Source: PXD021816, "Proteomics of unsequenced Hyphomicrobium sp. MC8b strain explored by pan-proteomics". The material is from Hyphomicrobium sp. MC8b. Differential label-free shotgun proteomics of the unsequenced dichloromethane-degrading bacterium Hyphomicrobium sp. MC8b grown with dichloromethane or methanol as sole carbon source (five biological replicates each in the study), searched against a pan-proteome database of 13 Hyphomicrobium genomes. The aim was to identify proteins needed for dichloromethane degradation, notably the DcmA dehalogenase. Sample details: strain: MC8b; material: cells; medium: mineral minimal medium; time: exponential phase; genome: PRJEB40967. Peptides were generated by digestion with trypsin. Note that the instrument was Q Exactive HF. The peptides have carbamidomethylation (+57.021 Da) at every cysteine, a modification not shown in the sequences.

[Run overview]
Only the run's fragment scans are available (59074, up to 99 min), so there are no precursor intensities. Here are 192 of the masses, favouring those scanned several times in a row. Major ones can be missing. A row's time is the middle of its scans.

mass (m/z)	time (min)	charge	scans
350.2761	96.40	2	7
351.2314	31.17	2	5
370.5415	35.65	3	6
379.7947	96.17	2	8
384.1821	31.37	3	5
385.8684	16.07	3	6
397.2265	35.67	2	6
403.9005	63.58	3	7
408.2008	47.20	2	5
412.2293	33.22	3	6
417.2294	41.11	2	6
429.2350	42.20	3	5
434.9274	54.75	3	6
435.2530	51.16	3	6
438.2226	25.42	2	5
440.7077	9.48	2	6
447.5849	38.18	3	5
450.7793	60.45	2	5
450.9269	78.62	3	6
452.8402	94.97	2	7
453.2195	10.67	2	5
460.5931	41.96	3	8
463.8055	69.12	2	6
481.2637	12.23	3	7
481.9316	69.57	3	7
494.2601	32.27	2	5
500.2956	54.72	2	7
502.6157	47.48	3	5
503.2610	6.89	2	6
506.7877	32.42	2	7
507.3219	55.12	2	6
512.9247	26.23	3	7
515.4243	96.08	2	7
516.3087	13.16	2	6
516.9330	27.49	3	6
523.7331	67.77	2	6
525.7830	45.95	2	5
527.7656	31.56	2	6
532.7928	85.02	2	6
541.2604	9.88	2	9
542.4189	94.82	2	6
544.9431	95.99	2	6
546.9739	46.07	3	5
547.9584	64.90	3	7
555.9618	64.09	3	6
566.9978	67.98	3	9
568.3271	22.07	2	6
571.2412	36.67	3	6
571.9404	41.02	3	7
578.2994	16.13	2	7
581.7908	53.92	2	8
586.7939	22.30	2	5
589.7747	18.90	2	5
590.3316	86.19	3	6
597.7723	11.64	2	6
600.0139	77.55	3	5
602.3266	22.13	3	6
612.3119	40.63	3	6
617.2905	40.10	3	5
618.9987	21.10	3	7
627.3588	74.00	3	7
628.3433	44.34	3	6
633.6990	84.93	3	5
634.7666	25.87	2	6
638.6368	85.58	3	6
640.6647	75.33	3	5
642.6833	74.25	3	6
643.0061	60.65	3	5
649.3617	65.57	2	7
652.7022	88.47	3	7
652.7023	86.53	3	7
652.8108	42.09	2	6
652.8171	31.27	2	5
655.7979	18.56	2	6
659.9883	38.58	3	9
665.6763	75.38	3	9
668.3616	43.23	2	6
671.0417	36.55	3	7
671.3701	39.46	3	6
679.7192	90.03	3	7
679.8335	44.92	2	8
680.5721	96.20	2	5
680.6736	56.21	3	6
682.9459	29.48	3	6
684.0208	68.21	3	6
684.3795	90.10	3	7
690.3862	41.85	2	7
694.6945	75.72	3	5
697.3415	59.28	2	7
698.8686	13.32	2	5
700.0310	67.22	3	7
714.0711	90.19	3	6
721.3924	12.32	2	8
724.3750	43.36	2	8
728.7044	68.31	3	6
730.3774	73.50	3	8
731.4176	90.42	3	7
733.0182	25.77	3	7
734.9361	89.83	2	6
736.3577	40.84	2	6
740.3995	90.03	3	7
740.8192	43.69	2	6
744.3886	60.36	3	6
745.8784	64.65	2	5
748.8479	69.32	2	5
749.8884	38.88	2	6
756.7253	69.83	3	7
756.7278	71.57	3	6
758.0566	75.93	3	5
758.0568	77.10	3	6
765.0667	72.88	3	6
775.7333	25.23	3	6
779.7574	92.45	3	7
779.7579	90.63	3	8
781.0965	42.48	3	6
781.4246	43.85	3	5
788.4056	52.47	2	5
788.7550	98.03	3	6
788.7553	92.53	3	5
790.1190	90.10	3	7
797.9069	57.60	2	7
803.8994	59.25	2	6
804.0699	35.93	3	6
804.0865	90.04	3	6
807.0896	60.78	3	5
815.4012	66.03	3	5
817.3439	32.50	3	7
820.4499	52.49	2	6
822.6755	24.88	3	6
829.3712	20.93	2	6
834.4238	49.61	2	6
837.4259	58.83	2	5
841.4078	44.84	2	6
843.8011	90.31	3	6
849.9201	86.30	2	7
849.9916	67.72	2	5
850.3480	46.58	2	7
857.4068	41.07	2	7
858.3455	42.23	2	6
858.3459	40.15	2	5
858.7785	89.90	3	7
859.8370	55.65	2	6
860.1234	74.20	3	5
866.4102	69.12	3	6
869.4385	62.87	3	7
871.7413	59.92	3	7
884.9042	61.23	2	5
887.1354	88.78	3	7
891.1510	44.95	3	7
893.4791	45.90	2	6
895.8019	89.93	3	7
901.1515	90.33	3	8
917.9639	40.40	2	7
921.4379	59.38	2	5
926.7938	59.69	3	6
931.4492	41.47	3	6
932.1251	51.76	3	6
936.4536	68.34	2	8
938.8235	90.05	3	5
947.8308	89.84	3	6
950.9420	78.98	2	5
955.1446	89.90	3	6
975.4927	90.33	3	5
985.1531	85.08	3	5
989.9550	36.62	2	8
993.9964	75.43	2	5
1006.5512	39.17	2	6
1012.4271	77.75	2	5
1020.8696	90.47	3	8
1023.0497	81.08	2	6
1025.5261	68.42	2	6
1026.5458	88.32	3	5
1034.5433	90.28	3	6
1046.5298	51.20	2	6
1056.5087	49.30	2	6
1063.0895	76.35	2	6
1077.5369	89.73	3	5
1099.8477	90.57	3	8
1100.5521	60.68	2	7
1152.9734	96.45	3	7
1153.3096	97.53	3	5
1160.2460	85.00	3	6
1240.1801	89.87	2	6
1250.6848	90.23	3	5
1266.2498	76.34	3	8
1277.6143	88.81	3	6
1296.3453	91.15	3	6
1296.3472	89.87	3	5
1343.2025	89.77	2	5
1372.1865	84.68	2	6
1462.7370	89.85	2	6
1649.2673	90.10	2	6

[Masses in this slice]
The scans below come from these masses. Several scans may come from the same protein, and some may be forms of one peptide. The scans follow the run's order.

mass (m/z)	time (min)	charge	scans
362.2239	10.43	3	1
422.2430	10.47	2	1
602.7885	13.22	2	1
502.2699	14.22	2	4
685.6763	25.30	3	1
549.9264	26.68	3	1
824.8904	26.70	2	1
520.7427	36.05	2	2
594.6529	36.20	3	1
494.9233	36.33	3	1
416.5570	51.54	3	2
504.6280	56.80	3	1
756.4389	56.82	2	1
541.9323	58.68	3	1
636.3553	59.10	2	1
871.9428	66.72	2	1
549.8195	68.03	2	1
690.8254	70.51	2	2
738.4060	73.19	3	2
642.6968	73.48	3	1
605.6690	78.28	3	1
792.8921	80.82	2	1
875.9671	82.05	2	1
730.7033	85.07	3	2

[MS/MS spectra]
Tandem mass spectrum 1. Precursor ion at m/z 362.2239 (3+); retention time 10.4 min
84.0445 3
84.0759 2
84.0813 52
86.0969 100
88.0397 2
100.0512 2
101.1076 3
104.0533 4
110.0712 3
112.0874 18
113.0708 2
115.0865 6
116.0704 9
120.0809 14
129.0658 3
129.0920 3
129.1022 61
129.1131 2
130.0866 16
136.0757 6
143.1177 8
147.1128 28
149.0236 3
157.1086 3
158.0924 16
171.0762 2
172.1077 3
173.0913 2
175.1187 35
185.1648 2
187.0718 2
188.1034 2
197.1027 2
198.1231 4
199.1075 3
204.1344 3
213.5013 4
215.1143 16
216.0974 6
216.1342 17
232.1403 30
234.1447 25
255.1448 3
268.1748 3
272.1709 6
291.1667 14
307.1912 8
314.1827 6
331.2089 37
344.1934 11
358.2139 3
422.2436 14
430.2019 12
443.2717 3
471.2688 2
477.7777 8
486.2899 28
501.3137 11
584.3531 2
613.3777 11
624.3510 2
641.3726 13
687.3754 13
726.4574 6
Leading candidate: LKRGEGLVGR (prob. 99%)
From: phosphoenolpyruvate--protein phosphotransferase (SAMN04488557_3643, A0A1I7NUA9, Hyphomicrobium facile)
Fragment assignments:
imm. E-H2O	84.0445
imm. K-NH3	84.0813
imm. L/I	86.0969
imm. K	101.1076
imm. R-NH3	112.0874
imm. R	129.1131
y1-H2O	157.1086
y1-NH3	158.0924
y1	175.1187
int(GE)	187.0718
y2-NH3	215.1143
y2	232.1403
y3-NH3	314.1827
y3	331.2089
y7(2+)	344.1934
y8(2+)	422.2436
int(KRGE)	471.2688
y9-NH3(2+)	477.7777
y9(2+)	486.2899
y5	501.3137
b5	584.3531
a6	613.3777
b6-NH3	624.3510
b6	641.3726
y7	687.3754

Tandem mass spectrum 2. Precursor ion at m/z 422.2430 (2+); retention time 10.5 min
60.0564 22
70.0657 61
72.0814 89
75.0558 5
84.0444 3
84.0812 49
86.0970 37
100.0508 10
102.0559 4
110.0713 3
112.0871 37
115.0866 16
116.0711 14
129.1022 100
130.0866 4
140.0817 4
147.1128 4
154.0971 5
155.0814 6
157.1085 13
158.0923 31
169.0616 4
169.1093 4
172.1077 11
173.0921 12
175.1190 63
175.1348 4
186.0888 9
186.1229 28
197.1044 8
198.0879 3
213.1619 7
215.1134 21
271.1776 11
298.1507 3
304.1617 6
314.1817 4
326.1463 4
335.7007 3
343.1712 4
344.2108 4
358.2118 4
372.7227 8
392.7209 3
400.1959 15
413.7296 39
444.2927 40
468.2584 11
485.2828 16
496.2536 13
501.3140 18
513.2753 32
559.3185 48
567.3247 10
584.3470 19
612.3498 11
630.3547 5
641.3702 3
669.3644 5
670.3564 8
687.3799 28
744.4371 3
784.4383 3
Relative to scan 1, this peptide measures about 241.18 Da lighter. Shared peaks include that scan's y1, y5 and y7. Shifted by that mass: that scan's b5 to 343.1712 (b3 here), b6 to 400.1959 (b4 here).
Leading candidate: RGEGLVGR (prob. 99%)
From: phosphoenolpyruvate--protein phosphotransferase (SAMN04488557_3643, A0A1I7NUA9, Hyphomicrobium facile)
Fragment assignments:
imm. V	72.0814
imm. E-H2O	84.0444
imm. L/I	86.0970
imm. E	102.0559
imm. R-NH3	112.0871
y1-H2O	157.1085
y1-NH3	158.0923
y1	175.1190
b2-NH3	197.1044
int(LV)	213.1619
y2-NH3	215.1134
y3-NH3	314.1817
b3-NH3	326.1463
b3	343.1712
b4	400.1959
precursor-NH3(2+)	413.7296
y4	444.2927
a5	485.2828
b5-NH3	496.2536
y5	501.3140
b5	513.2753
a6	584.3470
b6	612.3498
y6	630.3547
a7	641.3702
b7	669.3644
y7-NH3	670.3564
y7	687.3799

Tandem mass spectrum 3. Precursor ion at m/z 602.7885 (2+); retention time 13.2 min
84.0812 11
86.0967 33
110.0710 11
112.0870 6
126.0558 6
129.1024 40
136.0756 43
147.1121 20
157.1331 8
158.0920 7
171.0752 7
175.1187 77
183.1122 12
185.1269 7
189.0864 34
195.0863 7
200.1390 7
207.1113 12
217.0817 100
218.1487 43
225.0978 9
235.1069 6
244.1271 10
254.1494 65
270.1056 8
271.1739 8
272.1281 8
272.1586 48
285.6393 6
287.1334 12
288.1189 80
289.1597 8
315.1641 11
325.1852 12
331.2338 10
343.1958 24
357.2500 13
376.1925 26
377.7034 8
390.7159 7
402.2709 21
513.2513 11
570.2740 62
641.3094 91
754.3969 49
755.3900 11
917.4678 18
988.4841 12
Leading candidate: SEAYLAGHSGGR (prob. 99%)
From: Cell division protein ZapE (SAMN04488557_3224, A0A1I7NSA9, Hyphomicrobium facile)
Fragment assignments:
imm. L/I	86.0967
imm. H	110.0710
imm. R-NH3	112.0870
imm. Y	136.0756
int(LA-CO)	157.1331
y1-NH3	158.0920
y1	175.1187
int(LA)	185.1269
a2	189.0864
int(GH)	195.0863
int(AY-CO)	207.1113
b2	217.0817
int(HS)	225.0978
int(AY)	235.1069
b3-H2O	270.1056
y6(2+)	285.6393
b3	288.1189
y3	289.1597
y4	376.1925
y8(2+)	377.7034
y5	513.2513
y6	570.2740
y7	641.3094
y8	754.3969
y9	917.4678
y10	988.4841

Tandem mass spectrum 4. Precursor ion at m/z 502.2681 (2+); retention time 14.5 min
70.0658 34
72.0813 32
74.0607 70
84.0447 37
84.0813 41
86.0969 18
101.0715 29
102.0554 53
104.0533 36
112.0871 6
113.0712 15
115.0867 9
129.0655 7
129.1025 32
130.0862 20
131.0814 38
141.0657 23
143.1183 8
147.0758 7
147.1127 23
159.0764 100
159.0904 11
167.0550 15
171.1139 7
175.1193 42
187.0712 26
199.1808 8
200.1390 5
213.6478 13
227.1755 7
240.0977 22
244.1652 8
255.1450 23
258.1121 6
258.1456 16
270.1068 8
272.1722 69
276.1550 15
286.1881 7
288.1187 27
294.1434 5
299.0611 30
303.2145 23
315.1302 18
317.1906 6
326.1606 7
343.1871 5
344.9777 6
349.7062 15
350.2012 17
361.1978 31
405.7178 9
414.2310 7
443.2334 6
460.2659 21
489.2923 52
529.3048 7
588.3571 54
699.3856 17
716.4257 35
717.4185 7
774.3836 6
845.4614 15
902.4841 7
Leading candidate: no reliable match

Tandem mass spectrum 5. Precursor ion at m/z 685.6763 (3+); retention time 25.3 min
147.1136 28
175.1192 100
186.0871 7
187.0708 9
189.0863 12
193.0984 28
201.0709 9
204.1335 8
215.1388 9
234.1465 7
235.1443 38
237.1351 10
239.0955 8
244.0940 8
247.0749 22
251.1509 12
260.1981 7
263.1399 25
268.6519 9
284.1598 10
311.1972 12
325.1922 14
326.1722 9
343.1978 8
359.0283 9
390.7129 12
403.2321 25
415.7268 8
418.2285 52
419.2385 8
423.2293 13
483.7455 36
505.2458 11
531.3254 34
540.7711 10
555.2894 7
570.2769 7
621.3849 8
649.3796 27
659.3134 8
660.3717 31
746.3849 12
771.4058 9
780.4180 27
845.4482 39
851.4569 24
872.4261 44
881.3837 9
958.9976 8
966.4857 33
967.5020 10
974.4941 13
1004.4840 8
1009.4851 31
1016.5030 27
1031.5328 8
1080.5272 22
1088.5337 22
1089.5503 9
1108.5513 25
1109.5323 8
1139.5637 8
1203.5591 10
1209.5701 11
Leading candidate: HLREIMADGGEGQEKLDR isolated at M+1 (prob. 99%)
From: phosphoenolpyruvate--protein phosphotransferase (SAMN04488557_3643, A0A1I7NUA9, Hyphomicrobium facile)
Fragment assignments:
y1	175.1192
int(GQ)	186.0871
int(AD)	187.0708
int(ADG)	244.0940
b2	251.1509
b4(2+)	268.6519
b5(2+)	325.1922
b6(2+)	390.7129
y3	403.2321
y7(2+)	423.2293
b8(2+)	483.7455
y4	531.3254
b10(2+)	540.7711
a5	621.3849
b5	649.3796
y5	660.3717
y6-NH3	771.4058
b6	780.4180
y7	845.4482
b7	851.4569
b8	966.4857
y8	974.4941
b10	1080.5272
y10	1088.5337
y11	1203.5591
b11	1209.5701

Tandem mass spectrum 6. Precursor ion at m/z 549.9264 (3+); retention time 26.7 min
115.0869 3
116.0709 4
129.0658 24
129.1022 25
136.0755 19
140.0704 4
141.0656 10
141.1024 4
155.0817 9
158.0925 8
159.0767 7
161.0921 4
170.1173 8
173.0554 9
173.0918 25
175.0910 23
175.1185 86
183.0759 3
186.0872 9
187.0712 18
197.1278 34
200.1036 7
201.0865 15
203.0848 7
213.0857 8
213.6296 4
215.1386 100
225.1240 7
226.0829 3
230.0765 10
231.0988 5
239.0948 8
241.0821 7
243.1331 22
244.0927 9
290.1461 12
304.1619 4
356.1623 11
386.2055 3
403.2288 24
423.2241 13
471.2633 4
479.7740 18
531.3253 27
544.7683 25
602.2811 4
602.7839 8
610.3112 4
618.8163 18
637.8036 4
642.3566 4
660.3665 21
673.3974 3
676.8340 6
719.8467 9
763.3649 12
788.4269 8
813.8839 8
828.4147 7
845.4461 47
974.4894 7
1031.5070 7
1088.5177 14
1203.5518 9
Leading candidate: EIMADGGEGQEKLDR (prob. 99%)
From: phosphoenolpyruvate--protein phosphotransferase (SAMN04488557_3643, A0A1I7NUA9, Hyphomicrobium facile)
Fragment assignments:
y1-NH3	158.0925
int(AD-CO)	159.0767
int(DG)	173.0554
int(MA-CO)	175.0910
y1	175.1185
int(GQ)	186.0872
int(AD)	187.0712
int(MA)	203.0848
a2	215.1386
b2-H2O	225.1240
int(DGG)	230.0765
b2	243.1331
int(ADG)	244.0927
y2	290.1461
b3-H2O	356.1623
y3-NH3	386.2055
y3	403.2288
y7(2+)	423.2241
y4	531.3253
y10(2+)	544.7683
y11(2+)	602.2811
y12(2+)	637.8036
y5-H2O	642.3566
y5	660.3665
y6	788.4269
y7-NH3	828.4147
y7	845.4461
y8	974.4894
y9	1031.5070
y10	1088.5177
y11	1203.5518

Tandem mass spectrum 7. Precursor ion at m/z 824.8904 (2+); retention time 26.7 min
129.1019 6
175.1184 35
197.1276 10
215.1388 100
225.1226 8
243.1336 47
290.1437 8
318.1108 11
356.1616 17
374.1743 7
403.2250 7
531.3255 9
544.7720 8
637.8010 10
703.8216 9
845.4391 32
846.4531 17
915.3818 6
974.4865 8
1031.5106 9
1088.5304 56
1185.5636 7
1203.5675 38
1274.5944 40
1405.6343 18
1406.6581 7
Leading candidate: EIMADGGEGQEKLDR isolated at M+1 (prob. 99%)
From: phosphoenolpyruvate--protein phosphotransferase (SAMN04488557_3643, A0A1I7NUA9, Hyphomicrobium facile)
Fragment assignments:
y1	175.1184
a2	215.1388
b2-H2O	225.1226
b2	243.1336
y2	290.1437
int(MAD)	318.1108
b3-H2O	356.1616
b3	374.1743
y3	403.2250
y4	531.3255
y10(2+)	544.7720
y12(2+)	637.8010
y7	845.4391
y8	974.4865
y9	1031.5106
y10	1088.5304
y11	1203.5675
y12	1274.5944
y13	1405.6343

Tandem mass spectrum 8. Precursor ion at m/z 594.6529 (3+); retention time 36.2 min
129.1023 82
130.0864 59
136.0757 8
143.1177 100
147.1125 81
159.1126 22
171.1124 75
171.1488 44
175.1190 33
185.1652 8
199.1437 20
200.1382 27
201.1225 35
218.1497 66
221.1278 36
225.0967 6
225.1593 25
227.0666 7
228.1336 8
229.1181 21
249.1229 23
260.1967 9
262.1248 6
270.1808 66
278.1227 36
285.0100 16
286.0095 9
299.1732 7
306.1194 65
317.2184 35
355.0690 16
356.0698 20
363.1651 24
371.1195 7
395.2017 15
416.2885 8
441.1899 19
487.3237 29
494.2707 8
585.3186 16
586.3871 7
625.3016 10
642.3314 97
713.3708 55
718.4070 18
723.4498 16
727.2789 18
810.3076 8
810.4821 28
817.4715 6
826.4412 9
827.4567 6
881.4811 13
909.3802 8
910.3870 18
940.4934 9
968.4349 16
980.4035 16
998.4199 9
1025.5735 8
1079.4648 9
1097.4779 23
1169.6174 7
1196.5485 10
Leading candidate: GLVVEDGSSQSHVAVVAK (prob. 99%)
From: phosphoenolpyruvate--protein phosphotransferase (SAMN04488557_3643, A0A1I7NUA9, Hyphomicrobium facile)
Fragment assignments:
y1-H2O	129.1023
y1-NH3	130.0864
a2	143.1177
y1	147.1125
y3(2+)	159.1126
b2	171.1124
int(VV-CO)	171.1488
int(VV)	199.1437
y2-H2O	200.1382
y2-NH3	201.1225
y2	218.1497
int(SH)	225.0967
int(VE)	229.1181
b3	270.1808
y3	317.2184
int(SHVA)	395.2017
y4	416.2885
y5	487.3237
y12(2+)	585.3186
y6	586.3871
y7	723.4498
y8	810.4821
y10	1025.5735
y12	1169.6174
b12	1196.5485

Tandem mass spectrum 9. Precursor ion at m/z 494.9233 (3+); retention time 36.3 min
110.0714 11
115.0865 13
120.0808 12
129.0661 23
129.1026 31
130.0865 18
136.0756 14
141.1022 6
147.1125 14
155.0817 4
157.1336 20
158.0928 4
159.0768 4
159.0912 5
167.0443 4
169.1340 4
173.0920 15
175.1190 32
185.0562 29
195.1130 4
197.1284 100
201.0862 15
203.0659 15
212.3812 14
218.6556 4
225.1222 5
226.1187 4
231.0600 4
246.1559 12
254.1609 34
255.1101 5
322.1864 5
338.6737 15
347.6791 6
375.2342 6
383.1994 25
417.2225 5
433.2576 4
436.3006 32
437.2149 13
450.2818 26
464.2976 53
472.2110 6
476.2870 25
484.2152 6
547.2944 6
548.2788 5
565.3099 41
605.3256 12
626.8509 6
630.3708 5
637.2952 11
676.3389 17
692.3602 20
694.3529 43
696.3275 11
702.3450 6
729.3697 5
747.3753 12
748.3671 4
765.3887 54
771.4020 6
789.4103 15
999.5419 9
Leading candidate: DDPRPLPSETSLR (prob. 99%)
From: phosphoenolpyruvate--protein phosphotransferase (SAMN04488557_3643, A0A1I7NUA9, Hyphomicrobium facile)
Fragment assignments:
y1-NH3	158.0928
y1	175.1190
a2	203.0659
b2	231.0600
b6-H2O(2+)	338.6737
b6(2+)	347.6791
y3	375.2342
int(PRPL)	464.2976
y4	476.2870
b4	484.2152
y5	605.3256
y11(2+)	626.8509
b6-H2O	676.3389
y6	692.3602
b6	694.3529
y7-H2O	771.4020
y7	789.4103
y9	999.5419

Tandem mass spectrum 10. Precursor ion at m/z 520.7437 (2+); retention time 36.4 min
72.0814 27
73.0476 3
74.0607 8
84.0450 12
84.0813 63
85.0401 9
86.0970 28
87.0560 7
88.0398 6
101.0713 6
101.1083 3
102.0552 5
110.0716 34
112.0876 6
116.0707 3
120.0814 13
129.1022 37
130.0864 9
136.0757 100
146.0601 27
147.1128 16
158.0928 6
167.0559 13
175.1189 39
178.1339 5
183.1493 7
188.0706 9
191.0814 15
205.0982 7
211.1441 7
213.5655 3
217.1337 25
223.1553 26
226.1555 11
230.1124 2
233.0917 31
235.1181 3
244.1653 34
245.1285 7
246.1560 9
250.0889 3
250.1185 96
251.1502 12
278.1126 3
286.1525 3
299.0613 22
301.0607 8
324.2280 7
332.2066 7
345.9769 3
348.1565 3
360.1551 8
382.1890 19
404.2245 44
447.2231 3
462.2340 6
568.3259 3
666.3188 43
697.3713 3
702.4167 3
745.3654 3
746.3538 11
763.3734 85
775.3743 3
Leading candidate: NYPFDTQR (prob. 90%)
From: ABC-type branched-chain amino acid transport system, substrate-binding protein (SAMN04488557_3516, A0A1I7NU19, Hyphomicrobium facile)
Fragment assignments:
imm. T	74.0607
imm. Q-NH3	84.0450
a1	87.0560
imm. D	88.0398
imm. Q	101.0713
imm. R-NH3	112.0876
imm. F	120.0814
imm. Y	136.0757
y1-NH3	158.0928
y1	175.1189
int(PF-CO)	217.1337
int(TQ)	230.1124
int(PF)	245.1285
a2	250.1185
b2	278.1126
y2-NH3	286.1525
int(PFD)	360.1551
y6(2+)	382.1890
y3	404.2245
y5	666.3188
y6-H2O	745.3654
y6	763.3734

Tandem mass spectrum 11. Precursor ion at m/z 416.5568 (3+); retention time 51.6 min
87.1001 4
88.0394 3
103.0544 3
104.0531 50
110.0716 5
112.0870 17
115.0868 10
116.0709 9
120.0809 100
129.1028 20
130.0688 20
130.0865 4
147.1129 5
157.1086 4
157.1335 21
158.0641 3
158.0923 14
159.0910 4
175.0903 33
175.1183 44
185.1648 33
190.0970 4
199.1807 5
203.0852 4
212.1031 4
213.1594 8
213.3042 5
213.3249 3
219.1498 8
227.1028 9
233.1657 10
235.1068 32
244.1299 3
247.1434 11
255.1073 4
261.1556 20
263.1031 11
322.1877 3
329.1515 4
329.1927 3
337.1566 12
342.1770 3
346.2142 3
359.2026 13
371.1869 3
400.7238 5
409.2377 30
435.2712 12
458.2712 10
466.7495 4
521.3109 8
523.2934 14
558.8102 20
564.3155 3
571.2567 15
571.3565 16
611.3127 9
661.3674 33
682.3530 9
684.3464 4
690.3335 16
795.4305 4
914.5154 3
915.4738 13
Leading candidate: MALDRPELFR (prob. 99%)
From: phosphoenolpyruvate--protein phosphotransferase (SAMN04488557_3643, A0A1I7NUA9, Hyphomicrobium facile)
Fragment assignments:
imm. D	88.0394
imm. M	104.0531
imm. R-NH3	112.0870
imm. F	120.0809
y1-H2O	157.1086
y1-NH3	158.0923
a2	175.0903
y1	175.1183
b2	203.0852
int(PE)	227.1028
y2	322.1877
y6-NH3(2+)	400.7238
y6(2+)	409.2377
y3	435.2712
y7(2+)	466.7495
y8(2+)	523.2934
y9(2+)	558.8102
y4	564.3155
y5	661.3674
b6	684.3464
y7-NH3	915.4738

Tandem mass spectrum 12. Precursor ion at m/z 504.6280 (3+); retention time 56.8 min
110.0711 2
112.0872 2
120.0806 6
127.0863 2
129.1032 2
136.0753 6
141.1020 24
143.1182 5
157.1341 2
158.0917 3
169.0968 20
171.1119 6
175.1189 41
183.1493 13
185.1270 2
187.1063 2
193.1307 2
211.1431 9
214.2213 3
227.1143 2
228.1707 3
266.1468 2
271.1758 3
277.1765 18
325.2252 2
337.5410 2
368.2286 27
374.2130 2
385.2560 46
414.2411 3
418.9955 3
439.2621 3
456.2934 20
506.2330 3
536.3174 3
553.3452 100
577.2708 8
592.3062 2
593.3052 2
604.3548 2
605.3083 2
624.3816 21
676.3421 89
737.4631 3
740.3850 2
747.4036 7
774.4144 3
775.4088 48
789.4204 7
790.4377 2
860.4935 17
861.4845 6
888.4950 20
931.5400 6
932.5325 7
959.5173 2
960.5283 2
Leading candidate: VASRFDVLAPAPLR (prob. 99%)
From: phosphoenolpyruvate--protein phosphotransferase (SAMN04488557_3643, A0A1I7NUA9, Hyphomicrobium facile)
Fragment assignments:
imm. R-NH3	112.0872
imm. F	120.0806
int(AP-CO)	141.1020
a2	143.1182
int(LA-CO)	157.1341
y1-NH3	158.0917
int(AP)	169.0968
b2	171.1119
y1	175.1189
int(PL-CO)	183.1493
int(LA)	185.1270
y3(2+)	193.1307
int(PL)	211.1431
y2-NH3	271.1758
y5(2+)	277.1765
y3-NH3	368.2286
y3	385.2560
b4	414.2411
y4-NH3	439.2621
y4	456.2934
int(SRFD)	506.2330
y5-NH3	536.3174
y5	553.3452
y6	624.3816
b6	676.3421
y7	737.4631
b7	775.4088
a8	860.4935
b8	888.4950
a9	931.5400
b9	959.5173
b9 isotope	960.5283

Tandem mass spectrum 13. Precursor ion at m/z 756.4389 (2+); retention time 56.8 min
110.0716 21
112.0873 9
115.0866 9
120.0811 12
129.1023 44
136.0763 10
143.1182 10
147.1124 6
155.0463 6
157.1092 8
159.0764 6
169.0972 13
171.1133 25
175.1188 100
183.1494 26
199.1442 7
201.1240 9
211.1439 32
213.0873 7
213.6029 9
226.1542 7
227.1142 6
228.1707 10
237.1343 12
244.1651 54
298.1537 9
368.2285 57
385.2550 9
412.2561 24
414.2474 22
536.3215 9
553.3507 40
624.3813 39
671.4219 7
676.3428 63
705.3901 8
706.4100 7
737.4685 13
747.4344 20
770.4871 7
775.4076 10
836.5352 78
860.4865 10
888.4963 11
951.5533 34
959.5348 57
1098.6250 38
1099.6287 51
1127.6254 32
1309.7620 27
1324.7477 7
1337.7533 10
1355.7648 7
The same neutral mass as scan 12, at another charge and at about the same time. The peaks in common include scan 12's b7, b8, b9, y1, y3, y5, y6 and y7.
Leading candidate: VASRFDVLAPAPLR (prob. 99%)
From: phosphoenolpyruvate--protein phosphotransferase (SAMN04488557_3643, A0A1I7NUA9, Hyphomicrobium facile)
Fragment assignments:
imm. R-NH3	112.0873
imm. F	120.0811
a2	143.1182
y1-H2O	157.1092
int(AS)	159.0764
int(AP)	169.0972
b2	171.1133
y1	175.1188
int(PL-CO)	183.1494
int(PL)	211.1439
y3-NH3	368.2285
y3	385.2550
b4	414.2474
y5-NH3	536.3215
y5	553.3507
y6	624.3813
b6	676.3428
y7	737.4685
precursor-H2O(2+)	747.4344
b7	775.4076
y8	836.5352
b8	888.4963
y9	951.5533
b9	959.5348
y10	1098.6250
a11	1099.6287
b11	1127.6254
a13	1309.7620
y12-NH3	1324.7477
b13	1337.7533

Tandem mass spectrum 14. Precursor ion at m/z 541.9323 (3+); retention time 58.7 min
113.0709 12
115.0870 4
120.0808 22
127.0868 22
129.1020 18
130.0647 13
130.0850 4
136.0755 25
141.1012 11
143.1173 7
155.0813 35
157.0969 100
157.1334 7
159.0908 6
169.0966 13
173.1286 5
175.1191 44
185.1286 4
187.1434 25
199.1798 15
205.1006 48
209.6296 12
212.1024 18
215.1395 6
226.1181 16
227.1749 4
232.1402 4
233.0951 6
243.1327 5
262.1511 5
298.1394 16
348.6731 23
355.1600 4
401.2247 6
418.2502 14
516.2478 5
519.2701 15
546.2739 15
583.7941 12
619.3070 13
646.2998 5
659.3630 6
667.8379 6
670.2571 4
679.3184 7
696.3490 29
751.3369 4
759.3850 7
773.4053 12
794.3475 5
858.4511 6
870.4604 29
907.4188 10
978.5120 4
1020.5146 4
Leading candidate: TMGPAELLDYDRSR (prob. 99%)
From: phosphoenolpyruvate--protein phosphotransferase (SAMN04488557_3643, A0A1I7NUA9, Hyphomicrobium facile)
Fragment assignments:
imm. Y	136.0755
y1	175.1191
a2	205.1006
y3(2+)	209.6296
int(GPA)	226.1181
b2	233.0951
y2	262.1511
int(PAE)	298.1394
y5(2+)	348.6731
int(GPAE)	355.1600
y3-NH3	401.2247
y3	418.2502
y4-NH3	516.2478
y8(2+)	519.2701
y9(2+)	583.7941
y10(2+)	619.3070
y11(2+)	667.8379
y5-NH3	679.3184
y5	696.3490
y6-NH3	794.3475
y7-NH3	907.4188
y8-NH3	1020.5146

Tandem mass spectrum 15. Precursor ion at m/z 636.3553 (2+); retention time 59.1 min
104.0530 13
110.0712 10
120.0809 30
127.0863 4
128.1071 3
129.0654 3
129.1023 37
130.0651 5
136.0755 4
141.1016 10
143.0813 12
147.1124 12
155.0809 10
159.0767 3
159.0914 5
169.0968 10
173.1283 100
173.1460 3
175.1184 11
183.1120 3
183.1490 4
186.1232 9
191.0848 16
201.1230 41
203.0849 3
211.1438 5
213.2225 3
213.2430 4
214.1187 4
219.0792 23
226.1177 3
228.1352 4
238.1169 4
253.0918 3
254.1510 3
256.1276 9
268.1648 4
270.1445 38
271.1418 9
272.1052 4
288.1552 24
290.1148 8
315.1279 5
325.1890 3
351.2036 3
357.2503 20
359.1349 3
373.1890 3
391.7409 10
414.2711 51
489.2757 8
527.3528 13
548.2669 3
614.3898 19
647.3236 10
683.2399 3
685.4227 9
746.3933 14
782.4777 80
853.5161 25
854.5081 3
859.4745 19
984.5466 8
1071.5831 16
Leading candidate: SLSMAPASIGPIK (prob. 99%)
From: phosphoenolpyruvate--protein phosphotransferase (SAMN04488557_3643, A0A1I7NUA9, Hyphomicrobium facile)
Fragment assignments:
imm. M	104.0530
int(GP-CO)	127.0863
y1-H2O	129.1023
int(AP-CO)	141.1016
y1	147.1124
int(GP)	155.0809
int(AS)	159.0767
int(AP)	169.0968
a2	173.1283
b2-H2O	183.1120
int(PI-CO)	183.1490
int(SM-CO)	191.0848
b2	201.1230
int(MA)	203.0849
int(PI)	211.1438
int(SM)	219.0792
int(PAS-H2O)	238.1169
int(PAS)	256.1276
int(IGP)	268.1648
b3-H2O	270.1445
int(SMA-H2O)	272.1052
b3	288.1552
int(SMA)	290.1148
y3	357.2503
y8(2+)	391.7409
y4	414.2711
y5	527.3528
y6	614.3898
y7	685.4227
y8	782.4777
y9	853.5161
y10	984.5466
y11	1071.5831

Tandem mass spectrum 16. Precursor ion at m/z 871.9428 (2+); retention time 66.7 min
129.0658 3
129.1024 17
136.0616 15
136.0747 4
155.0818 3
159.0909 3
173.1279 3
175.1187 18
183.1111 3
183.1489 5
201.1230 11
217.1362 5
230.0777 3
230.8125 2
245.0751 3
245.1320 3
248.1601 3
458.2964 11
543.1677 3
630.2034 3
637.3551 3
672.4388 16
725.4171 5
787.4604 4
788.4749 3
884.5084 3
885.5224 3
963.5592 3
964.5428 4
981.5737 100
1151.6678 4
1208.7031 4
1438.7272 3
Leading candidate: SSEDDGGLPPDTILVAR isolated at M+1 (prob. 90%)
From: phosphoenolpyruvate--protein phosphotransferase (SAMN04488557_3643, A0A1I7NUA9, Hyphomicrobium facile)
Fragment assignments:
y1	175.1187
int(DGG)	230.0777
int(ED)	245.0751
b7-H2O	630.2034
int(PPDTIL)	637.3551
y6	672.4388
y7	787.4604
y8	884.5084
y9-H2O	963.5592
y9-NH3	964.5428
y9	981.5737
y11	1151.6678
y12	1208.7031
y14	1438.7272

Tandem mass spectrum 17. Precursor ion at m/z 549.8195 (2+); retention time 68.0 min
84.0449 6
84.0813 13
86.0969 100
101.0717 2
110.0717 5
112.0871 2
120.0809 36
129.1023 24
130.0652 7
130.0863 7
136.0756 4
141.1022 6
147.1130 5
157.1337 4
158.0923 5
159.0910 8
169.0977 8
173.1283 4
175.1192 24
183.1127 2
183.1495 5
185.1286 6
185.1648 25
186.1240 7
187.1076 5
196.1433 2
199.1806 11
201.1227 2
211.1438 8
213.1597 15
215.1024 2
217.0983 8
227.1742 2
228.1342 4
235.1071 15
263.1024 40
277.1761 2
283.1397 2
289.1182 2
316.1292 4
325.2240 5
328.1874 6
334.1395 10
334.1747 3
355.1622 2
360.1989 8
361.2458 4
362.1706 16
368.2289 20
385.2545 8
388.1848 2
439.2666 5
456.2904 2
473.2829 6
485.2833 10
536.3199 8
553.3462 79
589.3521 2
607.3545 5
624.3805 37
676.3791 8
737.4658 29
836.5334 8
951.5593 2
Relative to scan 12, the neutral mass is about 413.24 Da lighter. Shared peaks include that scan's y1, y3, y4, y5, y5(2+), y6 and y7. Moved by the same mass: that scan's b6 to 263.1024 (b2 here), b7 to 362.1706 (b3 here).
Leading candidate: FDVLAPAPLR (prob. 99%)
From: phosphoenolpyruvate--protein phosphotransferase (SAMN04488557_3643, A0A1I7NUA9, Hyphomicrobium facile)
Fragment assignments:
imm. L/I	86.0969
imm. R-NH3	112.0871
imm. F	120.0809
int(AP-CO)	141.1022
int(LA-CO)	157.1337
y1-NH3	158.0923
int(AP)	169.0977
y1	175.1192
int(PL-CO)	183.1495
int(LA)	185.1286
int(VL-CO)	185.1648
int(DV-CO)	187.1076
int(PL)	211.1438
int(VL)	213.1597
int(DV)	215.1024
a2	235.1071
b2	263.1024
y5(2+)	277.1761
int(DVL)	328.1874
a3	334.1747
b3	362.1706
y3-NH3	368.2289
y3	385.2545
y4-NH3	439.2666
y4	456.2904
y5-NH3	536.3199
y5	553.3462
y6-NH3	607.3545
y6	624.3805
y7	737.4658
y8	836.5334
y9	951.5593

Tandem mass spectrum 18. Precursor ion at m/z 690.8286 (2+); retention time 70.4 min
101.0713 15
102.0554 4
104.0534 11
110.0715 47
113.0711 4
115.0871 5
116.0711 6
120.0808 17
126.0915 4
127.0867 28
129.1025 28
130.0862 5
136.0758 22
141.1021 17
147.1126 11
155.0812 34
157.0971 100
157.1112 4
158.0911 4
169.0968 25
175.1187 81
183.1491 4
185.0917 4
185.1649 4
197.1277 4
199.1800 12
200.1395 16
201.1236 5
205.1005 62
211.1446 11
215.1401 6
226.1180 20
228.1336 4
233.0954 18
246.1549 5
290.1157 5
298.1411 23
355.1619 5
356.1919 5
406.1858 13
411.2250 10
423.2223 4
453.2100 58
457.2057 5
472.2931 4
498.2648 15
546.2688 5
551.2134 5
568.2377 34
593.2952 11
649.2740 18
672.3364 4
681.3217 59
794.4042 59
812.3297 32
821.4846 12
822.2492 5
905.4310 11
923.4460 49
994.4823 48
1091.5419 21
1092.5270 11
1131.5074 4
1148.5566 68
Against scan 14, this peptide measures about 243.13 Da lighter. Recurring here: that scan's b2 and y1. Shifted by that mass, divided by the ion's charge: scan 14's y5 to 453.2100 (y3 here), y11(2+) to 546.2688 (y9(2+) here).
Leading candidate: TMGPAELLDYDR (prob. 99%)
From: phosphoenolpyruvate--protein phosphotransferase (SAMN04488557_3643, A0A1I7NUA9, Hyphomicrobium facile)
Fragment assignments:
imm. E	102.0554
imm. M	104.0534
int(GP-CO)	127.0867
imm. Y	136.0758
int(PA-CO)	141.1021
int(GP)	155.0812
y1-NH3	158.0911
int(PA)	169.0968
y1	175.1187
a2	205.1005
int(GPA)	226.1180
b2	233.0954
b3	290.1157
int(PAE)	298.1411
int(GPAE)	355.1619
int(PAEL)	411.2250
y3	453.2100
y9(2+)	546.2688
y4-NH3	551.2134
y4	568.2377
y5	681.3217
y6	794.4042
y7-H2O	905.4310
y7	923.4460
y8	994.4823
y9	1091.5419
y10	1148.5566

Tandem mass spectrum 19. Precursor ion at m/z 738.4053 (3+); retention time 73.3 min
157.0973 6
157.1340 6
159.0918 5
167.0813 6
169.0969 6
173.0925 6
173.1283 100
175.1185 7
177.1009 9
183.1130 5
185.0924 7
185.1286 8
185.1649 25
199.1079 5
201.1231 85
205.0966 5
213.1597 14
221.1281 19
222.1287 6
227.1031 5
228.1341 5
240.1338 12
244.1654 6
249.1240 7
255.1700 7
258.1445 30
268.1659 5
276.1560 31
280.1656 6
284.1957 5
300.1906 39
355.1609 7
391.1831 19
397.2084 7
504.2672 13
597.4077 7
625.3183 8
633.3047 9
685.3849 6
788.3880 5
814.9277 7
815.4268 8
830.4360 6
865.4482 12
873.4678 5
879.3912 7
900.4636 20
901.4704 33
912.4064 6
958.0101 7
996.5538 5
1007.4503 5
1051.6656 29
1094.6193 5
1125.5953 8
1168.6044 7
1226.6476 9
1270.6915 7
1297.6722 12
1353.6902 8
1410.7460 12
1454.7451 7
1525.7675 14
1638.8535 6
Leading candidate: SIVIATGSDVTRLPGIEIDEK (prob. 99%)
Fragment assignments:
int(IA-CO)	157.1340
int(AT)	173.0925
a2	173.1283
b2-H2O	183.1130
int(IA)	185.1286
int(IV-CO)	185.1649
b2	201.1231
int(IV)	213.1597
y2-H2O	258.1445
int(LPG)	268.1659
y2	276.1560
int(VIA)	284.1957
b3	300.1906
y3	391.1831
int(PGIE)	397.2084
y4	504.2672
int(PGIEID)	625.3183
y5	633.3047
y12(2+)	685.3849
y15(2+)	814.9277
y15(2+) isotope	815.4268
y16(2+)	865.4482
y8	900.4636
y11	1270.6915

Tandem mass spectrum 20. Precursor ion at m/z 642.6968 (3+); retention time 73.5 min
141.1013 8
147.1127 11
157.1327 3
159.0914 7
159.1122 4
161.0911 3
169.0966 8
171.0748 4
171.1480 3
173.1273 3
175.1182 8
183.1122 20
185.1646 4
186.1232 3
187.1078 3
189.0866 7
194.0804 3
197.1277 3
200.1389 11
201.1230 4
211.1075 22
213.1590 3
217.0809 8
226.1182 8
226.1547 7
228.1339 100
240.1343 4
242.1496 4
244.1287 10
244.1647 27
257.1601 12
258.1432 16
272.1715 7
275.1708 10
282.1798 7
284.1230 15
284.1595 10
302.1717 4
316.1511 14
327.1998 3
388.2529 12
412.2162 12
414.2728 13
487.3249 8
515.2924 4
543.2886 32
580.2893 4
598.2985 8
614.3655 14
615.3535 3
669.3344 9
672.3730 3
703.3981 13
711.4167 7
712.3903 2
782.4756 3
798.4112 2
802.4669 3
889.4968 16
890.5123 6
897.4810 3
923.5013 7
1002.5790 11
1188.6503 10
Leading candidate: LNVPADKWLSVSEVIQK (prob. 99%)
Fragment assignments:
int(PA-CO)	141.1013
y1	147.1127
imm. W	159.0914
int(SV-CO)	159.1122
int(PA)	169.0966
int(LS-CO)	173.1273
int(LS-H2O)	183.1122
int(VI-CO)	185.1646
int(SV)	187.1078
int(SE-CO)	189.0866
int(VP)	197.1277
a2	200.1389
int(LS)	201.1230
b2-NH3	211.1075
int(VI)	213.1590
int(SE)	217.0809
b2	228.1339
int(IQ)	242.1496
int(DK)	244.1287
y4(2+)	244.1647
y2-H2O	257.1601
y2-NH3	258.1432
y2	275.1708
int(PAD)	284.1230
int(VSE)	316.1511
b3	327.1998
y3	388.2529
int(PADK)	412.2162
y4	487.3249
int(KWLS)	515.2924
int(DKWL)	543.2886
int(PADKW)	598.2985
y6	703.3981
y7	802.4669
y8	889.4968
y9	1002.5790
y10	1188.6503

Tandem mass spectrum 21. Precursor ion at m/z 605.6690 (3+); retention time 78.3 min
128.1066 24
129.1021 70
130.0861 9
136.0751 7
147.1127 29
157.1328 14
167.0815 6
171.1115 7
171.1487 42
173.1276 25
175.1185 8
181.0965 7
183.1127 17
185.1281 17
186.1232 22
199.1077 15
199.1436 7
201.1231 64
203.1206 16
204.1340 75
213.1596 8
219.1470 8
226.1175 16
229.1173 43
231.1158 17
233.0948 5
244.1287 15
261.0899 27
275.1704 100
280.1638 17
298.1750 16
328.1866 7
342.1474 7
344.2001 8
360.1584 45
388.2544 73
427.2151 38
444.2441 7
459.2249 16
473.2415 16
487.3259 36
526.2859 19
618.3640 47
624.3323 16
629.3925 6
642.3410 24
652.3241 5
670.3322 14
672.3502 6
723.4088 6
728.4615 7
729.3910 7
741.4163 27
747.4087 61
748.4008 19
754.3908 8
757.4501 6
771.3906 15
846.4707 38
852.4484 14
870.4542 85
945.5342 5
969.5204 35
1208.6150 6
Leading candidate: VTDKPTVEVVEMVLAGK (prob. 99%)
Fragment assignments:
y1-H2O	129.1021
y1-NH3	130.0861
y1	147.1127
int(LA-CO)	157.1328
int(PT-CO)	171.1115
int(VV-CO)	171.1487
a2	173.1276
int(PT-H2O)	181.0965
b2-H2O	183.1127
int(LA)	185.1281
y2-H2O	186.1232
int(PT)	199.1077
int(VV)	199.1436
b2	201.1231
int(MV-CO)	203.1206
y2	204.1340
int(VL)	213.1596
int(VE)	229.1173
int(MV)	231.1158
int(EM-CO)	233.0948
int(DK)	244.1287
int(EM)	261.0899
y3	275.1704
int(PTV-H2O)	280.1638
int(PTV)	298.1750
int(VEV)	328.1866
int(VEM-H2O)	342.1474
int(MVL)	344.2001
int(VEM)	360.1584
y4	388.2544
b4-NH3	427.2151
b4	444.2441
int(VVEM)	459.2249
int(EMVL)	473.2415
y5	487.3259
b10-NH3(2+)	526.2859
y6	618.3640
b6-H2O	624.3323
b6	642.3410
b7-H2O	723.4088
y7-H2O	729.3910
b7	741.4163
y7	747.4087
y8	846.4707
b8-H2O	852.4484
b8	870.4542
y9	945.5342
b9	969.5204

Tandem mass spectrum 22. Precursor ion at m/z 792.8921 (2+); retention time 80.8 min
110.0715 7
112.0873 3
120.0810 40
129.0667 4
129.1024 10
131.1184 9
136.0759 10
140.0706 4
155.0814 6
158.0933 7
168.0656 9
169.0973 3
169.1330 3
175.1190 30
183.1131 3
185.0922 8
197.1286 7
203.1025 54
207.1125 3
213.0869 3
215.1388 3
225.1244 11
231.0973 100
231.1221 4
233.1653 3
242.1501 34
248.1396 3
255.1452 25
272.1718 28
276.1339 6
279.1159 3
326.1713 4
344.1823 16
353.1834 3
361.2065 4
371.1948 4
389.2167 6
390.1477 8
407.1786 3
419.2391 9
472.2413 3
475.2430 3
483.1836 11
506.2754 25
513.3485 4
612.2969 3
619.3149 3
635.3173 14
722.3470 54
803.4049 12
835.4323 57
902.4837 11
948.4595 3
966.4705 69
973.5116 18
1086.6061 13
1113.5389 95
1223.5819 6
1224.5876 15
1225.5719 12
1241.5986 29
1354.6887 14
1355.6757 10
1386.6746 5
Leading candidate: TELQFMLSESFPR (prob. 99%)
From: phosphoenolpyruvate--protein phosphotransferase (SAMN04488557_3643, A0A1I7NUA9, Hyphomicrobium facile)
Fragment assignments:
imm. R-NH3	112.0873
imm. F	120.0810
y1-NH3	158.0933
y1	175.1190
a2	203.1025
b2-H2O	213.0869
b2	231.0973
int(LQ)	242.1501
int(QF-CO)	248.1396
y2-NH3	255.1452
y2	272.1718
int(QF)	276.1339
int(FM)	279.1159
b3-H2O	326.1713
b3	344.1823
int(ELQ-H2O)	353.1834
int(ELQ)	371.1948
int(LQF)	389.2167
y3	419.2391
b4	472.2413
y4	506.2754
y10-H2O(2+)	612.2969
b5	619.3149
y5	635.3173
y6	722.3470
y7	835.4323
y8-H2O	948.4595
y8	966.4705
y9	1113.5389
y10-H2O	1223.5819
y10	1241.5986
y11	1354.6887

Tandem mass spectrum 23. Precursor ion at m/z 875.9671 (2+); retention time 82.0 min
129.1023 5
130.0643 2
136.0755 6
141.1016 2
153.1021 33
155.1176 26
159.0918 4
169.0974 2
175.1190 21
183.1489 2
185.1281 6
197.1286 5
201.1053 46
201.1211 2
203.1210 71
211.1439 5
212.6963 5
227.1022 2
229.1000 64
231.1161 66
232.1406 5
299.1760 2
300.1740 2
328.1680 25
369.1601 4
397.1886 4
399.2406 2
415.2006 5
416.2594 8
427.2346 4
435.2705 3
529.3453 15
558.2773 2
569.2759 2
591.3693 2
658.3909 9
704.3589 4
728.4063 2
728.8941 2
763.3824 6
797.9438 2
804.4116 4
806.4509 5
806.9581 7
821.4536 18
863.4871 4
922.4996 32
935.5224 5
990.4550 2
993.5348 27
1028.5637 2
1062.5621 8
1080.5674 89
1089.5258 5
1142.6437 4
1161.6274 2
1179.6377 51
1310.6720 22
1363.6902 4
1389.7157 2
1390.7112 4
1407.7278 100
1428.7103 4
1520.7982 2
Leading candidate: no peptide assigned

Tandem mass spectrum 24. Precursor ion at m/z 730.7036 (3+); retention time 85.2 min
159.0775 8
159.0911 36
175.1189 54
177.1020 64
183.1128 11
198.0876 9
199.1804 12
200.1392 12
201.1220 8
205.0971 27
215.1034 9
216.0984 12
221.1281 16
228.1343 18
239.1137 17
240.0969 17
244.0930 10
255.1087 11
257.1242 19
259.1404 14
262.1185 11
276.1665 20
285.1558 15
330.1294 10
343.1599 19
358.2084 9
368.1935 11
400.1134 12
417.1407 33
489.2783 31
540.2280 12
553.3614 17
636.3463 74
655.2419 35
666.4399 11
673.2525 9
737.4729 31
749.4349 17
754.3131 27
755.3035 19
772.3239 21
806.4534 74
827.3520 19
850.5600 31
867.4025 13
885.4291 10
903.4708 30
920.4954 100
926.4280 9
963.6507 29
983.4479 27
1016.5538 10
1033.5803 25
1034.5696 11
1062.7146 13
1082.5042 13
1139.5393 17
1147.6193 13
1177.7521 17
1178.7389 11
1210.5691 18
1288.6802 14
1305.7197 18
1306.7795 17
Leading candidate: no peptide assigned

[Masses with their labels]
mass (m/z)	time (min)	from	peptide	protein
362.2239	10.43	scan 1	LKRGEGLVGR	phosphoenolpyruvate--protein phosphotransferase (A0A1I7NUA9)
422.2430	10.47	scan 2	RGEGLVGR	phosphoenolpyruvate--protein phosphotransferase (A0A1I7NUA9)
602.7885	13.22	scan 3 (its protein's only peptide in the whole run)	SEAYLAGHSGGR	Cell division protein ZapE (A0A1I7NSA9) (rests on one peptide)
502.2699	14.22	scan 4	not assigned	-
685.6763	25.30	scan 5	HLREIMADGGEGQEKLDR isolated at M+1	phosphoenolpyruvate--protein phosphotransferase (A0A1I7NUA9)
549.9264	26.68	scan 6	EIMADGGEGQEKLDR	phosphoenolpyruvate--protein phosphotransferase (A0A1I7NUA9)
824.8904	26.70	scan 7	EIMADGGEGQEKLDR isolated at M+1	phosphoenolpyruvate--protein phosphotransferase (A0A1I7NUA9)
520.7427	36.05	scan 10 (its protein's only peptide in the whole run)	NYPFDTQR	ABC-type branched-chain amino acid transport system, substrate-binding protein (A0A1I7NU19) (rests on one peptide)
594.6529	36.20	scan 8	GLVVEDGSSQSHVAVVAK	phosphoenolpyruvate--protein phosphotransferase (A0A1I7NUA9)
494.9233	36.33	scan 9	DDPRPLPSETSLR	phosphoenolpyruvate--protein phosphotransferase (A0A1I7NUA9)
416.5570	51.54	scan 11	MALDRPELFR	phosphoenolpyruvate--protein phosphotransferase (A0A1I7NUA9)
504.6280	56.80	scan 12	VASRFDVLAPAPLR	phosphoenolpyruvate--protein phosphotransferase (A0A1I7NUA9)
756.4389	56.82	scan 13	VASRFDVLAPAPLR	phosphoenolpyruvate--protein phosphotransferase (A0A1I7NUA9)
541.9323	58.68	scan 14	TMGPAELLDYDRSR	phosphoenolpyruvate--protein phosphotransferase (A0A1I7NUA9)
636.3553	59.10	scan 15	SLSMAPASIGPIK	phosphoenolpyruvate--protein phosphotransferase (A0A1I7NUA9)
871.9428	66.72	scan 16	SSEDDGGLPPDTILVAR isolated at M+1	phosphoenolpyruvate--protein phosphotransferase (A0A1I7NUA9)
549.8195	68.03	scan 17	FDVLAPAPLR	phosphoenolpyruvate--protein phosphotransferase (A0A1I7NUA9)
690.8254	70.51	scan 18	TMGPAELLDYDR	phosphoenolpyruvate--protein phosphotransferase (A0A1I7NUA9)
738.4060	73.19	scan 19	SIVIATGSDVTRLPGIEIDEK	-
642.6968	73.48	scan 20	LNVPADKWLSVSEVIQK	-
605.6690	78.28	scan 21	VTDKPTVEVVEMVLAGK	-
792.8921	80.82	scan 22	TELQFMLSESFPR	phosphoenolpyruvate--protein phosphotransferase (A0A1I7NUA9)
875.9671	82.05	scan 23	not assigned	-
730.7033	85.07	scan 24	not assigned	-

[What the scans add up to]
- Scans 1, 2, 5, 6, 7, 8, 9, 11, 12, 13, 14, 15, 16, 17, 18 and 22: 14 peptides of phosphoenolpyruvate--protein phosphotransferase (SAMN04488557_3643, A0A1I7NUA9, Hyphomicrobium facile). These scans cover residues 6-18, 23-40, 83-92, 332-362, 365-382, 484-496, 549-558, 657-670 and 709-721 of its 764 residues.